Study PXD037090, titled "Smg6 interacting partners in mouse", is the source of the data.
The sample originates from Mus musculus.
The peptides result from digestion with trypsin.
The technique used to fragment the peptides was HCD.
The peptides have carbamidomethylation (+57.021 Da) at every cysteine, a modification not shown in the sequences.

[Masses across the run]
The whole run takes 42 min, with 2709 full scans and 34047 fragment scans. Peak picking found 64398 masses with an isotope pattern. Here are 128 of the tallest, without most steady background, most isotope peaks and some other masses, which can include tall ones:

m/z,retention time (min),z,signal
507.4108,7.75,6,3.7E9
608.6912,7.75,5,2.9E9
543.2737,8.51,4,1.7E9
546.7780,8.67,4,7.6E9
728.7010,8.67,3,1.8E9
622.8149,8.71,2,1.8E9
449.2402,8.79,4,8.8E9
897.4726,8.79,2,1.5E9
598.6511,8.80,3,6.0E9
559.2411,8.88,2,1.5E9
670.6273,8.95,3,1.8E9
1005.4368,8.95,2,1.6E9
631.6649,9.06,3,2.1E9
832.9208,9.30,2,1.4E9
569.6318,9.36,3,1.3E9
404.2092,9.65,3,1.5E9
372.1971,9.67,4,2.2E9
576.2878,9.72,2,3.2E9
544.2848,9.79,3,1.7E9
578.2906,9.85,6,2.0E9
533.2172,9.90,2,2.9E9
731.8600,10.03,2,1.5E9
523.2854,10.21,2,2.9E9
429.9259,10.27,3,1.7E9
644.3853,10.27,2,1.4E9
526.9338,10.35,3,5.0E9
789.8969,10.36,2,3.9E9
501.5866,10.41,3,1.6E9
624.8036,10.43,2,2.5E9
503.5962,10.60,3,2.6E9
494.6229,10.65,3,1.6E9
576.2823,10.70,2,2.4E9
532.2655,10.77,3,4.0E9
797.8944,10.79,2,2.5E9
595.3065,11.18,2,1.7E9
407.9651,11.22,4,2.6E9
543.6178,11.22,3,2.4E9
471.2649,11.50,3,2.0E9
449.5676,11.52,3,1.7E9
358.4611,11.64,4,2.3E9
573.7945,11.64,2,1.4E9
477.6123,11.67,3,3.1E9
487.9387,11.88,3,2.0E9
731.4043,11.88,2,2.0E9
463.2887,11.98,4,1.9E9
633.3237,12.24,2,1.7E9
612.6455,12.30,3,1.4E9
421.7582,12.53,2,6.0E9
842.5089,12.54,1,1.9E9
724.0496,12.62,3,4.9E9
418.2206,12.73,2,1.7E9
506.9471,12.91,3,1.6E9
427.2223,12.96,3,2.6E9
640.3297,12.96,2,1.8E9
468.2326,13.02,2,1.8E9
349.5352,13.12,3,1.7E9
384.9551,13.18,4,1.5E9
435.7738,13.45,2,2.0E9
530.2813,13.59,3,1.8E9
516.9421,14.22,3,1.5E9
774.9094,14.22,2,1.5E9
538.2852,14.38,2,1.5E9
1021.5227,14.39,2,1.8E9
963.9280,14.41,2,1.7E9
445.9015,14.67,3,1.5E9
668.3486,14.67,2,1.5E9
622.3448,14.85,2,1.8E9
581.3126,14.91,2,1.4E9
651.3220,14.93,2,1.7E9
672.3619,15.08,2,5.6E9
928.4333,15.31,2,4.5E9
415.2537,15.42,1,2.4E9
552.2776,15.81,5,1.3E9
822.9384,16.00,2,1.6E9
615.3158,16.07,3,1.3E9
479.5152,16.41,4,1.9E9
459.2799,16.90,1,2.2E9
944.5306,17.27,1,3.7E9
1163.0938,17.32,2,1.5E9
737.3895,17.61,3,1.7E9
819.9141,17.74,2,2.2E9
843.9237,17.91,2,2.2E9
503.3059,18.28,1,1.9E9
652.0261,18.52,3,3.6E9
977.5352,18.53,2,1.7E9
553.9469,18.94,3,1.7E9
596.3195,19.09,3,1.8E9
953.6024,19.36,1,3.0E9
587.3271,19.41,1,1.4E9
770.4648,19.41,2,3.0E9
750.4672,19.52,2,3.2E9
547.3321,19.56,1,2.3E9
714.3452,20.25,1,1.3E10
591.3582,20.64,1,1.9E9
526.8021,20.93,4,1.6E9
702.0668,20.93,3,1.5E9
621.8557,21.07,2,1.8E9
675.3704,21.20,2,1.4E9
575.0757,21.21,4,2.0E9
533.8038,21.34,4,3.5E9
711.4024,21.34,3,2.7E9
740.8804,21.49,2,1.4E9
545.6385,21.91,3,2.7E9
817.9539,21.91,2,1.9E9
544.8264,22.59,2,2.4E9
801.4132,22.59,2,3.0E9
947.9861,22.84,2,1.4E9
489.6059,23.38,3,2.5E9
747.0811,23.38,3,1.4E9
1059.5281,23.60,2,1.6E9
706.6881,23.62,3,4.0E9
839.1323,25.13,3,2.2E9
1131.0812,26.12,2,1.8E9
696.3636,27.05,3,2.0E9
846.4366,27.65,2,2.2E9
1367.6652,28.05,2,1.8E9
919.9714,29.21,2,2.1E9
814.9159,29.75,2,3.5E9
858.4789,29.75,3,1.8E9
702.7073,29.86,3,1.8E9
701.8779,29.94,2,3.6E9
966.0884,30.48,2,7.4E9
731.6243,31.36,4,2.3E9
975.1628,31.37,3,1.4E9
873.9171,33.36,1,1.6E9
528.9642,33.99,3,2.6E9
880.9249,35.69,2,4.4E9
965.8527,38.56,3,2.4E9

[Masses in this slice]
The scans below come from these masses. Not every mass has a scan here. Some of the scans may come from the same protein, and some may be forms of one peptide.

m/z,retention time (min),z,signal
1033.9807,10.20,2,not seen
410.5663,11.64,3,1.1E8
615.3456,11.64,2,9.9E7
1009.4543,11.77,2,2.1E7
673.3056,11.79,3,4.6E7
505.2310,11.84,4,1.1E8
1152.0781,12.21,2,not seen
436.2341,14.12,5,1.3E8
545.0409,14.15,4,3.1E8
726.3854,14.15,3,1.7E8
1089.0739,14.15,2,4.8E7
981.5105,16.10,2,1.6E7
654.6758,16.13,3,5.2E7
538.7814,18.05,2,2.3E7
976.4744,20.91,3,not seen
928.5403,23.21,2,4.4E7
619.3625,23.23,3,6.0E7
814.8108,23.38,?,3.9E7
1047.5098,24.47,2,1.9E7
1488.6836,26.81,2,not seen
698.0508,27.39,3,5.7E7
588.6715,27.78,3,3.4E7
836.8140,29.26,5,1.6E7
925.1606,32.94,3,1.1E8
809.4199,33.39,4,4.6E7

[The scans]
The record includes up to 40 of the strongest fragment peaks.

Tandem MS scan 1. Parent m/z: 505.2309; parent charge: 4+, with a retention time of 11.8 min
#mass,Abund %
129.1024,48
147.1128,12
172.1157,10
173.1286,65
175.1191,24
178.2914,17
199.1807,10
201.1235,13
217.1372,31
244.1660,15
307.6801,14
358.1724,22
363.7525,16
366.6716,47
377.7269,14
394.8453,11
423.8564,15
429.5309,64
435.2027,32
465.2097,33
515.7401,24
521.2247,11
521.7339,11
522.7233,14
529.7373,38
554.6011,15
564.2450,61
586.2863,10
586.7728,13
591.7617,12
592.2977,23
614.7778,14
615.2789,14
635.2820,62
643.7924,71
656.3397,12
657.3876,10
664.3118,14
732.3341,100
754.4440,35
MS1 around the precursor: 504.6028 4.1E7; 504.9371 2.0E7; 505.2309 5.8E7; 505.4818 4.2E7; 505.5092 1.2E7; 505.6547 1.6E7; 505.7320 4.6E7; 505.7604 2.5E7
Ion assignments:
y1 +R	175.12
y3 +ME	435.20
y4 +E	564.25
y5 +A	635.28
y6 +P	732.33
y6 2+	366.67
b3 +NKD	358.17
b8 2+	529.74
b10 2+ +LD	643.79
b10 3+	429.53
b8-NH3 2+	521.22
Possible sequences:
* NKDERYDHLDPAEMER (0.99)

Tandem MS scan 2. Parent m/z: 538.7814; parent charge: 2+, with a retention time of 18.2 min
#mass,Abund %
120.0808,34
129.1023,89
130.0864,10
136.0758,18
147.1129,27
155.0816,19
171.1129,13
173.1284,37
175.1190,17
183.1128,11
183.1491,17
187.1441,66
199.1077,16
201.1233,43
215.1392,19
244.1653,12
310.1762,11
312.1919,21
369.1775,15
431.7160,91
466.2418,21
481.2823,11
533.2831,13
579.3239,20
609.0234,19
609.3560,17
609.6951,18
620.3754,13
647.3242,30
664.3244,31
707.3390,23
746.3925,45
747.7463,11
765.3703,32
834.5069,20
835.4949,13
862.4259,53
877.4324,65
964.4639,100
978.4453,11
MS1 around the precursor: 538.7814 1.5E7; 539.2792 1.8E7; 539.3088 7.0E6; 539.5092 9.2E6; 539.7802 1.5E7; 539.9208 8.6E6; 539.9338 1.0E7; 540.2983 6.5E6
Ion assignments:
y1 +R	175.12
y4 +FNP	533.28
y5 +M	664.32
y6 +T	765.37
y7 +P	862.43
y7 2+	431.72
b2 +TI	215.14
b3 +P	312.19
a2	187.14
immonium F	120.08
Possible sequences:
* TIPTMFNPR (0.99)
Probable co-eluting peptide: ISMVEELEK (2+), giving y1 147.11, b2 201.12, y5 647.32, y6 746.39, y7 877.43, y8 964.46

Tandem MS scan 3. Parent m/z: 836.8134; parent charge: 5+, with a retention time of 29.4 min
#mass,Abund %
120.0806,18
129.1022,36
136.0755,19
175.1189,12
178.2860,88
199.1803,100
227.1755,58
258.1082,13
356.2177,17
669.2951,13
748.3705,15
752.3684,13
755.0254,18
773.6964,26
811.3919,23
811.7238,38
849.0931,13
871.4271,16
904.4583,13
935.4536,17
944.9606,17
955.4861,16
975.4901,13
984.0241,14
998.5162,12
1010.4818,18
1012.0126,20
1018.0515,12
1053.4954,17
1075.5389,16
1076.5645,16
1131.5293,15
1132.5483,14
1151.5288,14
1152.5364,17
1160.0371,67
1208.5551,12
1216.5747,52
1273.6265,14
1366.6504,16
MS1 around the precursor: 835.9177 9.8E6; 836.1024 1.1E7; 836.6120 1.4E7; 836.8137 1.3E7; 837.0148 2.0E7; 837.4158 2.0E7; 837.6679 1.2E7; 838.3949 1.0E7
Ion assignments:
y6	748.37
y8 +HI	998.52
y12 2+	752.37
y14 2+ +TH	871.43
y15 2+ +F	944.96
y16 2+ +M	1010.48
y18 2+ +NQ	1131.53
y19 2+ +G	1160.04
y19 3+	773.70
y20 2+ +L	1216.57
y20 3+	811.39
y21 3+ +I	849.09
b2 +LL	227.18
b3 +E	356.22
y1-H2O	129.10
y19-NH3 2+	1151.53
a2	199.18
internal-ADA	258.11
immonium F	120.08
immonium Y	136.08
y20 3+ iso1	811.72
Possible sequences:
* LLEMNLMHAPQVADAILGNQMFTHYDRAHIAQLCEK via the M+1 peak (0.75)
* LLEMN(deam)LMHAPQVADAILGNQMFTHYDRAHIAQLCEK (0.10)
The extra dalton could be deamidation or an isotope peak.

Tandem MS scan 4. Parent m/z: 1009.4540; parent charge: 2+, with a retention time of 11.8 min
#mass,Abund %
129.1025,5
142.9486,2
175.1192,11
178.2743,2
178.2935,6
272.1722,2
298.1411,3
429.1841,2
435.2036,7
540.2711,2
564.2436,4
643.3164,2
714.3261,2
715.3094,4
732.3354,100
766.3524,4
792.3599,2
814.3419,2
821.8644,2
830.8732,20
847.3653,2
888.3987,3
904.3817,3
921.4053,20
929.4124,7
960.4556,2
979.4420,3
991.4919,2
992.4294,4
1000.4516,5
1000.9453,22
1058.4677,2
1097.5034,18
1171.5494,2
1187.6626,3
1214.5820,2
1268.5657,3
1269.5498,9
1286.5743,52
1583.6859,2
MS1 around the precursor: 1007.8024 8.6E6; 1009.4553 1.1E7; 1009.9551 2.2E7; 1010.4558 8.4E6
Same neutral mass as scan 1, at another charge and at about the same time. Recurring here: scan 1's y1, y3, y4 and y6.
Ion assignments:
y1 +R	175.12
y3 +ME	435.20
y4 +E	564.24
y6 +PA	732.34
y7 +D	847.37
y8 +L	960.46
y9 +H	1097.50
y12 2+ +RYD	766.35
y13 2+ +E	830.87
y14 2+ +D	888.40
b5	643.32
b7 +YD	921.41
b8 +H	1058.47
b9 +L	1171.55
b10 +D	1286.57
b13 2+ +PAE	792.36
y6-H2O	714.33
y6-NH3	715.31
y13-H2O 2+	821.86
b7-NH3	904.38
b10-H2O	1268.57
b10-NH3	1269.55
parent-H2O 2+	1000.45
parent-NH3 2+	1000.95
internal-PAE	298.14
internal-PAEM	429.18
Possible sequences:
* NKDERYDHLDPAEMER (0.98)

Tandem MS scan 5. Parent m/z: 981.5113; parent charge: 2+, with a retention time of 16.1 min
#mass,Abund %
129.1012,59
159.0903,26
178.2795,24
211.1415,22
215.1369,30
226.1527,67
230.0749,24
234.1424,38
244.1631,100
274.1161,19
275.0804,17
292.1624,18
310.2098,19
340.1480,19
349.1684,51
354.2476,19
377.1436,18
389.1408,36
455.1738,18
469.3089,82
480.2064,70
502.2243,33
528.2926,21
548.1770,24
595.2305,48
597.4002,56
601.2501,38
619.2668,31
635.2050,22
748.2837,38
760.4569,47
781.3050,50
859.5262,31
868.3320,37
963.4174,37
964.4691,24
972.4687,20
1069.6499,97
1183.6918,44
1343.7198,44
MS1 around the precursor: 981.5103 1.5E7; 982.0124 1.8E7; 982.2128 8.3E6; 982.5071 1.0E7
Ion assignments:
y2 +PK	244.16
y4 +PK	469.31
y5 +K	597.40
y6 +Y	760.46
y7 +V	859.53
y9 +PI	1069.65
y10 +N	1183.69
y11 +C	1343.72
b5	619.27
y1-H2O	129.10
y2-H2O	226.15
y3-H2O	354.25
b3-H2O	340.15
b4-NH3	455.17
b5-H2O	601.25
a2	215.14
internal-PIV	310.21
internal-DNF	377.14
Possible sequences:
* ELDNFCNPIVYKPKPK (0.90)

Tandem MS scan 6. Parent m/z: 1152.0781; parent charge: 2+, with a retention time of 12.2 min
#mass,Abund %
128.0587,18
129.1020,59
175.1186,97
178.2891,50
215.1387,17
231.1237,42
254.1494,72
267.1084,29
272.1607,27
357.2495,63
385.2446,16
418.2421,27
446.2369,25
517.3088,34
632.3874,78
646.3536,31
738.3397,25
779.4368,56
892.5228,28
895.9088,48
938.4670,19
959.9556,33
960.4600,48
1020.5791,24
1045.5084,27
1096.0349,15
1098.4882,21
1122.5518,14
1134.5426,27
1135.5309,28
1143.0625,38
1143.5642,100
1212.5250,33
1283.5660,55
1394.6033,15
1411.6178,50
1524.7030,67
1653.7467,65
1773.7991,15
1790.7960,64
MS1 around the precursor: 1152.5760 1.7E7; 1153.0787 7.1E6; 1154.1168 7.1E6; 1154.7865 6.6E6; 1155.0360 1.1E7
Ion assignments:
y1 +R	175.12
y3 +KD	418.24
y4 +V	517.31
y5 +E	646.35
y7 +YE	938.47
y8 +C	1098.49
y9 +N	1212.53
y10 +A	1283.57
y11 +Q	1411.62
y12 +L	1524.70
y13 +E	1653.75
y14 +H	1790.80
y14 2+	895.91
y15 2+ +K	959.96
b2 +LT	215.14
b3 +G	272.16
b4 +I	385.24
b7 +KHE	779.44
b8 +L	892.52
b9 +Q	1020.58
y11-NH3	1394.60
y14-NH3	1773.80
b3-H2O	254.15
b6-H2O	632.39
a4	357.25
parent-H2O 2+	1143.06
parent-NH3 2+	1143.56
internal-HE	267.11
y15 2+ iso1	960.46
Possible sequences:
* LTGIKHELQANCYEEVKDR (0.99)

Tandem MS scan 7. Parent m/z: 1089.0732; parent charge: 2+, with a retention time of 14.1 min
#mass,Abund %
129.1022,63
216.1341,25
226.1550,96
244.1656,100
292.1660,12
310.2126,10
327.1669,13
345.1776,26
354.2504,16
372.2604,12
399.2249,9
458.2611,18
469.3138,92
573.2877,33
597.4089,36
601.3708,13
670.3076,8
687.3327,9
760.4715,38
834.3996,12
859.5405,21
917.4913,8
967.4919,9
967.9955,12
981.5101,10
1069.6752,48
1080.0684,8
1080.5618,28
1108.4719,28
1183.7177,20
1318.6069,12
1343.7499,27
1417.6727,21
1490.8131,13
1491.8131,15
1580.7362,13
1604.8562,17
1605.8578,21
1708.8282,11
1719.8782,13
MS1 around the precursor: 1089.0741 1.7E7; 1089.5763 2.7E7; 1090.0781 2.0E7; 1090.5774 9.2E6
Relative to scan 5, the neutral mass is about 215.12 Da heavier. Shared peaks include that scan's y2, y4, y5, y6, y7 and y10. Shifted by that mass: that scan's b5 to 834.40 (b7 here).
Ion assignments:
y2 +PK	244.17
y3 +K	372.26
y4 +P	469.31
y5 +K	597.41
y6 +Y	760.47
y7 +V	859.54
y9 +PI	1069.68
y10 +N	1183.72
y11 +C	1343.75
y12 +F	1490.81
y13 +N	1604.86
y14 +D	1719.88
y16 2+ +EL	981.51
b2 +SK	216.13
b3 +E	345.18
b4 +L	458.26
b5 +D	573.29
b6 +N	687.33
b7 +F	834.40
b9 +CN	1108.47
b11 +PI	1318.61
b12 +V	1417.67
b13 +Y	1580.74
b14 +K	1708.83
b16 2+ +PK	967.49
y1-H2O	129.10
y2-H2O	226.16
y3-H2O	354.25
b3-H2O	327.17
b6-NH3	670.31
parent-H2O 2+	1080.07
parent-NH3 2+	1080.56
internal-YK	292.17
internal-PIV	310.21
internal-PIVYK	601.37
b16 2+ iso1	968.00
y12 iso1	1491.81
y13 iso1	1605.86
Possible sequences:
* SKELDNFCNPIVYKPKPK (0.99)

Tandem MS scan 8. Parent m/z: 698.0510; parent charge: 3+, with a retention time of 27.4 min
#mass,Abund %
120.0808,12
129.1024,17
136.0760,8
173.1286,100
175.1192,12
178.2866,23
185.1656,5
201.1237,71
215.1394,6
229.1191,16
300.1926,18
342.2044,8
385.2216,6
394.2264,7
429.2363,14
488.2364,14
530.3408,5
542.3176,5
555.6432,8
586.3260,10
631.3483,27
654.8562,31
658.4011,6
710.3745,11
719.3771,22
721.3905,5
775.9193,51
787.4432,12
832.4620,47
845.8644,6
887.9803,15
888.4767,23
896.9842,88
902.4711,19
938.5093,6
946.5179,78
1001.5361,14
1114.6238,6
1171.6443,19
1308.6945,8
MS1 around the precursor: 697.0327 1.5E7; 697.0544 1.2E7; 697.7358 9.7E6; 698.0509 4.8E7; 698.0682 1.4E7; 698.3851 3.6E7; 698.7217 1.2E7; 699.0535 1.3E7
Ion assignments:
y1 +R	175.12
y4 +QKV	530.34
y5 +Q	658.40
y6 +E	787.44
y6 2+	394.23
y7 +D	902.47
y8 +V	1001.54
y9 +L	1114.62
y10 +G	1171.64
y10 2+	586.33
y11 +H	1308.69
y11 2+	654.86
y12 2+ +E	719.38
y13 2+ +I	775.92
y14 2+ +I	832.46
y15 2+ +E	896.98
y16 2+ +V	946.52
y16 3+	631.35
b2 +SL	201.12
b3 +V	300.19
b4 +E	429.24
b5 +I	542.32
y6-H2O 2+	385.22
y12-H2O 2+	710.37
y15-H2O 2+	887.98
y15-NH3 2+	888.48
a2	173.13
internal-VE	229.12
internal-LVE	342.20
Possible sequences:
* SLVEIIEHGLVDEQQKVR (0.99)

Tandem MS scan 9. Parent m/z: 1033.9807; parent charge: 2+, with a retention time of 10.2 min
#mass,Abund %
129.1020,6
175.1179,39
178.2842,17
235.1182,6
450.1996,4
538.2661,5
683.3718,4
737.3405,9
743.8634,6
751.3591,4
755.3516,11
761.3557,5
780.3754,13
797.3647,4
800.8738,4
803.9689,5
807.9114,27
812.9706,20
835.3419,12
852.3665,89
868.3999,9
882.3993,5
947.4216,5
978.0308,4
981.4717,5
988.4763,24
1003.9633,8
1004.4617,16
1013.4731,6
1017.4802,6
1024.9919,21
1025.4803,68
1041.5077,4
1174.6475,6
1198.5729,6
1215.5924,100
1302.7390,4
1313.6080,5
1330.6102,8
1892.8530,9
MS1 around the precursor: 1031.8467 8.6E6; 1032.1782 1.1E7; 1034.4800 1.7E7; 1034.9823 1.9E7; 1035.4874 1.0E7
Ion assignments:
y1 +R	175.12
y4 +AYE	538.27
y6 +CV	797.36
y7 +A	868.40
y8 +L	981.47
y10 +PH	1215.59
y11 +D	1330.61
y12 2+ +R	743.86
y13 2+ +K	807.91
b5	737.34
b6 +D	852.37
b13 2+	800.87
b14 2+ +Y	882.40
b15 +E	1892.85
y3-NH3	450.20
y10-NH3	1198.57
y11-NH3	1313.61
b6-NH3	835.34
parent-H2O 2+	1024.99
parent-NH3 2+	1025.48
internal-PH	235.12
Possible sequences:
* YCEKRDPHLACVAYER (0.99)

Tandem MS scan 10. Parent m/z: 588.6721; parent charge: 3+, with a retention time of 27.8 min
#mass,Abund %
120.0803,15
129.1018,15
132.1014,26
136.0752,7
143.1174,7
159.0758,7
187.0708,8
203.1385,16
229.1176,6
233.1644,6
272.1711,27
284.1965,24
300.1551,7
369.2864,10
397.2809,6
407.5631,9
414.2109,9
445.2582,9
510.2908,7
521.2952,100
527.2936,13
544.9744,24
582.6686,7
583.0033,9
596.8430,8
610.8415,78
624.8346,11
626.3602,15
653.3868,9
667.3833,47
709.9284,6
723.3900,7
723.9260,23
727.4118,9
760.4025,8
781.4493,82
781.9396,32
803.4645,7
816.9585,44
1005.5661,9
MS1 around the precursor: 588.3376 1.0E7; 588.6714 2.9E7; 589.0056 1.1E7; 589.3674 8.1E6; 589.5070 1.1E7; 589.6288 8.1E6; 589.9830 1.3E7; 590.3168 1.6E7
Ion assignments:
y1 +L	132.10
y2 +A	203.14
b3 +RQE	414.21
b4 +L	527.29
b5 +V	626.36
b6 +T	727.41
b10 2+	610.84
b11 2+ +I	667.38
b12 2+ +L	723.93
b13 2+ +D	781.45
b14 2+ +A	816.96
y3-H2O	300.16
y9-H2O 2+	510.29
parent-H2O 3+	582.67
parent-NH3 3+	583.00
internal-DA-CO	159.08
internal-DA	187.07
internal-ID	229.12
Possible sequences:
* RQELVTKIDHILDAL (0.99)

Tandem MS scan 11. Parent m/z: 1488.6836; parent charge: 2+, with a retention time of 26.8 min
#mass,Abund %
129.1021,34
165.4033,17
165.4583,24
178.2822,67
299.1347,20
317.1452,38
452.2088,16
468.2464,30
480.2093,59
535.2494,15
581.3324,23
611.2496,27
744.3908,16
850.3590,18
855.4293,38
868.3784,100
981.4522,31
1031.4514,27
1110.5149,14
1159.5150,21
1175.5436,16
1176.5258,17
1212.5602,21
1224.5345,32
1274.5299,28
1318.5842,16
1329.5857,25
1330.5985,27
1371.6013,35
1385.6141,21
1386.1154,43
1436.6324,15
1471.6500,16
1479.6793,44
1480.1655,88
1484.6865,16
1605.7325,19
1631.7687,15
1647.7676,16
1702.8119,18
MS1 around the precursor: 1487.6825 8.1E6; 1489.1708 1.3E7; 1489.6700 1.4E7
Ion assignments:
y4	468.25
y5 +L	581.33
y6 +Y	744.39
y10	1175.54
b7	855.43
b11	1329.59
y1-H2O	129.10
parent-NH3 2+	1479.68
b11 iso1	1330.60
Possible sequences:
* LLDRNQDETEDTELQGMNEYLSSFK via the M+1 peak (0.90)
Probable co-eluting peptide: STQYMKEYQDAFLFNELKGETMDTS (2+), giving b3 317.15, b4 480.21, b5 611.25, y9 981.45, b8 1031.45, b9 1159.52, y11 1224.53, b10 1274.53, y12 1371.60, y13 1484.69, b13 1605.73, y14 1631.77

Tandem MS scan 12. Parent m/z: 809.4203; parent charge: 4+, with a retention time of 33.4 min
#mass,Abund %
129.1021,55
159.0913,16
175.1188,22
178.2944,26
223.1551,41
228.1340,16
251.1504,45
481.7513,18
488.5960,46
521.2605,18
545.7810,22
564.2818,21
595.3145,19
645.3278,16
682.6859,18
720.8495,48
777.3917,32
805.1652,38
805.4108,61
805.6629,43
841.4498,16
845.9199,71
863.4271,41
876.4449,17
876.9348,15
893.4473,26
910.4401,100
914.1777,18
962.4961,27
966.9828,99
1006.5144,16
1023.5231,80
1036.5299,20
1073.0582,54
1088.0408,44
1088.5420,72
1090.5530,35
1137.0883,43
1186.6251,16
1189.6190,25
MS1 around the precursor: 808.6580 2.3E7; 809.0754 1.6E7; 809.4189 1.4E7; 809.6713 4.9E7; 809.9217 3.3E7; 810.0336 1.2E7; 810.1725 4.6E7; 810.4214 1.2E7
Ion assignments:
y1 +R	175.12
y8 2+	521.26
y12 2+	720.85
y13 2+ +I	777.39
y14 2+ +H	845.92
y14 3+	564.28
y15 2+ +E	910.44
y16 2+ +I	966.98
y17 2+ +L	1023.52
y17 3+	682.69
y18 2+ +V	1073.06
y19 2+ +Q	1137.09
y20 2+ +V	1186.63
b8	863.43
b9 +V	962.50
b9 2+	481.75
b10 +Q	1090.55
b10 2+	545.78
b11 +V	1189.62
b11 2+	595.31
b15 2+	841.45
parent-NH3 4+	805.17
internal-HI-CO	223.16
internal-VQ	228.13
internal-HI	251.15
parent-NH3 4+ iso1	805.41
parent-NH3 4+ iso2	805.66
Possible sequences:
* KFDVNTSAVQVLIEHIGNLDRAYEFAER (0.90)

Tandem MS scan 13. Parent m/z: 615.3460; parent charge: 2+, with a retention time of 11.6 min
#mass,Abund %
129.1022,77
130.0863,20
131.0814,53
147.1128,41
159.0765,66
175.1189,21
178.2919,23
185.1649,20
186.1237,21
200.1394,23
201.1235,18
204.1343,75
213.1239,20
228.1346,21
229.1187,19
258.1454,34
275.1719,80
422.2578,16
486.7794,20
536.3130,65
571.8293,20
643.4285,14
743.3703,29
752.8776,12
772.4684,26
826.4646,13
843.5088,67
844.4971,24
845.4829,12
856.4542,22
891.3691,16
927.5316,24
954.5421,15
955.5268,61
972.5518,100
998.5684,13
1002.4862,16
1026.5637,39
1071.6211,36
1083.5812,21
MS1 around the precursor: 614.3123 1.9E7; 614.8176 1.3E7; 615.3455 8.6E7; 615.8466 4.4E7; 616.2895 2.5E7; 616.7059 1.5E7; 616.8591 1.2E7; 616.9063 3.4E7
Ion assignments:
y1 +K	147.11
y2 +G	204.13
y3 +A	275.17
y6 +RLV	643.43
y7 +E	772.47
y8 +A	843.51
y8 2+	422.26
y9 +E	972.55
y9 2+	486.78
y10 +V	1071.62
y10 2+	536.31
y11 2+ +A	571.83
b2 +SA	159.08
b3 +V	258.15
b7	743.37
b8 +L	856.45
b9 +V	955.53
b10 +A	1026.56
b11 +G	1083.58
y1-H2O	129.10
y1-NH3	130.09
y2-H2O	186.12
y9-H2O	954.54
a2	131.08
a9	927.53
a10	998.57
internal-VE-CO	201.12
internal-VAG	228.13
internal-VE	229.12
Possible sequences:
* SAVEAERLVAGK (0.99)

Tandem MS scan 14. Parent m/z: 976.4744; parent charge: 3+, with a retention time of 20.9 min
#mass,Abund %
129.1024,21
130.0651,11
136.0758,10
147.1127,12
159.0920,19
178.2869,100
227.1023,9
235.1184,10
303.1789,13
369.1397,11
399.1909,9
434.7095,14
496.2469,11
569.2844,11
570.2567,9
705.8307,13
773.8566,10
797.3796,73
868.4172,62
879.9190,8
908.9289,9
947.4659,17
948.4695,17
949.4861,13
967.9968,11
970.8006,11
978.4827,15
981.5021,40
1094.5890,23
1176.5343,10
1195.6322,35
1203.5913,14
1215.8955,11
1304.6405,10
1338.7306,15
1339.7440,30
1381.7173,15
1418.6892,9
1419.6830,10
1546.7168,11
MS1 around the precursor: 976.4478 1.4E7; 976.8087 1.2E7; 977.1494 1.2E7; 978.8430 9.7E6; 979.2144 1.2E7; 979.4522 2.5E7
Ion assignments:
y2 +QR	303.18
y4 +HE	569.28
y6 +PM	797.38
y6 2+	399.19
y7 +A	868.42
y7 2+	434.71
y8 +I	981.50
y9 +L	1094.59
y10 +T	1195.63
y11 +W	1381.72
b10	1203.59
b11 +T	1304.64
b13 +NQ	1546.72
b13 2+	773.86
b15-NH3 2+	908.93
parent-NH3 3+	970.80
internal-EP	227.10
internal-PETNQ	570.26
immonium Y	136.08
immonium W	159.09
Possible sequences:
* LNTAERYEPETNQWTLIAPMHEQR (0.90)

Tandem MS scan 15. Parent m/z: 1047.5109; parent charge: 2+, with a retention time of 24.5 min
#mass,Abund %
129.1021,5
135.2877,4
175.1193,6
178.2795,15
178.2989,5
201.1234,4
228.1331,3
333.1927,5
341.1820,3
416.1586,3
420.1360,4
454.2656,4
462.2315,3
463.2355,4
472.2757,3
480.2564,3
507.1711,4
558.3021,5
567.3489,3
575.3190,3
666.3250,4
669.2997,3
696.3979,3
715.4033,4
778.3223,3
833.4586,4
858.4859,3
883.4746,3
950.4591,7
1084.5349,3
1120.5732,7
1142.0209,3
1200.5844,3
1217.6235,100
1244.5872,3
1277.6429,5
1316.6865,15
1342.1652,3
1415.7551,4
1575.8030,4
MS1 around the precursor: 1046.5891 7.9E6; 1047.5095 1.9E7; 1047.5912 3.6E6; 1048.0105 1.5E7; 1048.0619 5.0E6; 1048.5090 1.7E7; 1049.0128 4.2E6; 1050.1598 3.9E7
Ion assignments:
y1 +R	175.12
y4 +YAA	480.26
y6 +GE	666.33
y9 +ANV	950.46
y11 +GL	1120.57
y12 +P	1217.62
y13 +V	1316.69
y14 +V	1415.76
y15 +C	1575.80
b7	778.32
y4-NH3	463.24
y12-NH3	1200.58
b4-H2O	341.18
internal-LS	201.12
internal-CCV	420.14
internal-SCCV	507.17
Possible sequences:
* SALSCCVVPGLANVGEYAAR (0.90)

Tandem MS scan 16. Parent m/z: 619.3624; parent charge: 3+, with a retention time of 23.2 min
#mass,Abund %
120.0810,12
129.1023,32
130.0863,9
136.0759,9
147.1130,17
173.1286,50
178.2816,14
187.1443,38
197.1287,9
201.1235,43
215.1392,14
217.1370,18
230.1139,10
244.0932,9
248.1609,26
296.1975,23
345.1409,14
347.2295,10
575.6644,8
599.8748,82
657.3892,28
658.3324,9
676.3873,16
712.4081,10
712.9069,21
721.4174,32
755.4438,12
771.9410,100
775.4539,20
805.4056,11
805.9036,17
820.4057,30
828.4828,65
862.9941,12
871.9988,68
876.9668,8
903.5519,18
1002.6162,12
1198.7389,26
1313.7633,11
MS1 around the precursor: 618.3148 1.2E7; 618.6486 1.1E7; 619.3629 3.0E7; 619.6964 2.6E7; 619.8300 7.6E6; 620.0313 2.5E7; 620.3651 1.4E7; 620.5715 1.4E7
Ion assignments:
y1 +K	147.11
y2 +T	248.16
y3 +V	347.23
y6 +SEI	676.39
y7 +V	775.45
y8 +K	903.55
y9 +V	1002.62
y11 +PV	1198.74
y11 2+	599.87
y12 +D	1313.76
y12 2+	657.39
y13 2+ +Q	721.42
y14 2+ +T	771.94
y15 2+ +L	828.48
y16 2+ +S	872.00
b2 +LS	201.12
y1-H2O	129.10
y1-NH3	130.09
y13-H2O 2+	712.41
y13-NH3 2+	712.91
y16-H2O 2+	862.99
b3-H2O	296.20
a2	173.13
internal-LT-CO	187.14
internal-PV	197.13
internal-LT	215.14
internal-TQ	230.11
internal-QD	244.09
internal-TQD	345.14
Possible sequences:
* LSLTQDPVVKVSEIVTK (0.99)

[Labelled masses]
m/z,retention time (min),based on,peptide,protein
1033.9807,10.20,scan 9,YCEKRDPHLACVAYER,Cltc
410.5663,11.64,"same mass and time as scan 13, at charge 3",SAVEAERLVAGK,Rpn1
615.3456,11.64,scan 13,SAVEAERLVAGK,Rpn1
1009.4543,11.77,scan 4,NKDERYDHLDPAEMER,Hspa4l
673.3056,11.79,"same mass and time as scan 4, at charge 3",NKDERYDHLDPAEMER,Hspa4l
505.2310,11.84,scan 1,NKDERYDHLDPAEMER,Hspa4l
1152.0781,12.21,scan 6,LTGIKHELQANCYEEVKDR,Cfl1
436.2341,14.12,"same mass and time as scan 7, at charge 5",SKELDNFCNPIVYKPKPK,Hspa4l
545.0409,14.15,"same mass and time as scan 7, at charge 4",SKELDNFCNPIVYKPKPK,Hspa4l
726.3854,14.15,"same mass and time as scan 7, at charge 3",SKELDNFCNPIVYKPKPK,Hspa4l
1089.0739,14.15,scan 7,SKELDNFCNPIVYKPKPK,Hspa4l
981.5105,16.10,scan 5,ELDNFCNPIVYKPKPK,Hspa4l
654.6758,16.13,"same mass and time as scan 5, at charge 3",ELDNFCNPIVYKPKPK,Hspa4l
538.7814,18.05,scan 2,TIPTMFNPR,Klhl10
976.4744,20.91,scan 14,LNTAERYEPETNQWTLIAPMHEQR,Klhl10
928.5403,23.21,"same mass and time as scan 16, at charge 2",LSLTQDPVVKVSEIVTK,Hspa4l
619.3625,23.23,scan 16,LSLTQDPVVKVSEIVTK,Hspa4l
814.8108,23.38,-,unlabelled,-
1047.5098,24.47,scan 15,SALSCCVVPGLANVGEYAAR,Klhl10
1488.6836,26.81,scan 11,LLDRNQDETEDTELQGMNEYLSSFK via the M+1 peak,Chd4
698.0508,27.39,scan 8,SLVEIIEHGLVDEQQKVR,Sf3b1
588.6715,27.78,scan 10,RQELVTKIDHILDAL,Rpn1
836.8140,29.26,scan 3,LLEMNLMHAPQVADAILGNQMFTHYDRAHIAQLCEK via the M+1 peak (uncertain),Cltc
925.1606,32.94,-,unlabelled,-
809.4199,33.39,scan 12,KFDVNTSAVQVLIEHIGNLDRAYEFAER,Cltc

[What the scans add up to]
- Scans 1, 4, 5, 7 and 16: 4 peptides of Heat shock 70 kDa protein 4L (Hspa4l, P48722). These scans cover residues 721-736 and 758-792 of its 838 residues.
- Scans 2, 14 and 15: 3 peptides of Kelch-like protein 10 (Klhl10, Q9D5V2). These scans cover residues 400-423, 509-517 and 565-584 of its 608 residues.
- Scans 3, 9 and 12: 3 peptides of Clathrin heavy chain 1 (Cltc, Q68FD5). These scans cover residues 584-619, 908-923 and 1074-1101 of its 1675 residues.
- Scans 10 and 13: 2 peptides of Dolichyl-diphosphooligosaccharide--protein glycosyltransferase subunit 1 (Rpn1, Q91YQ5). These scans cover residues 566-577 and 594-608 of its 608 residues.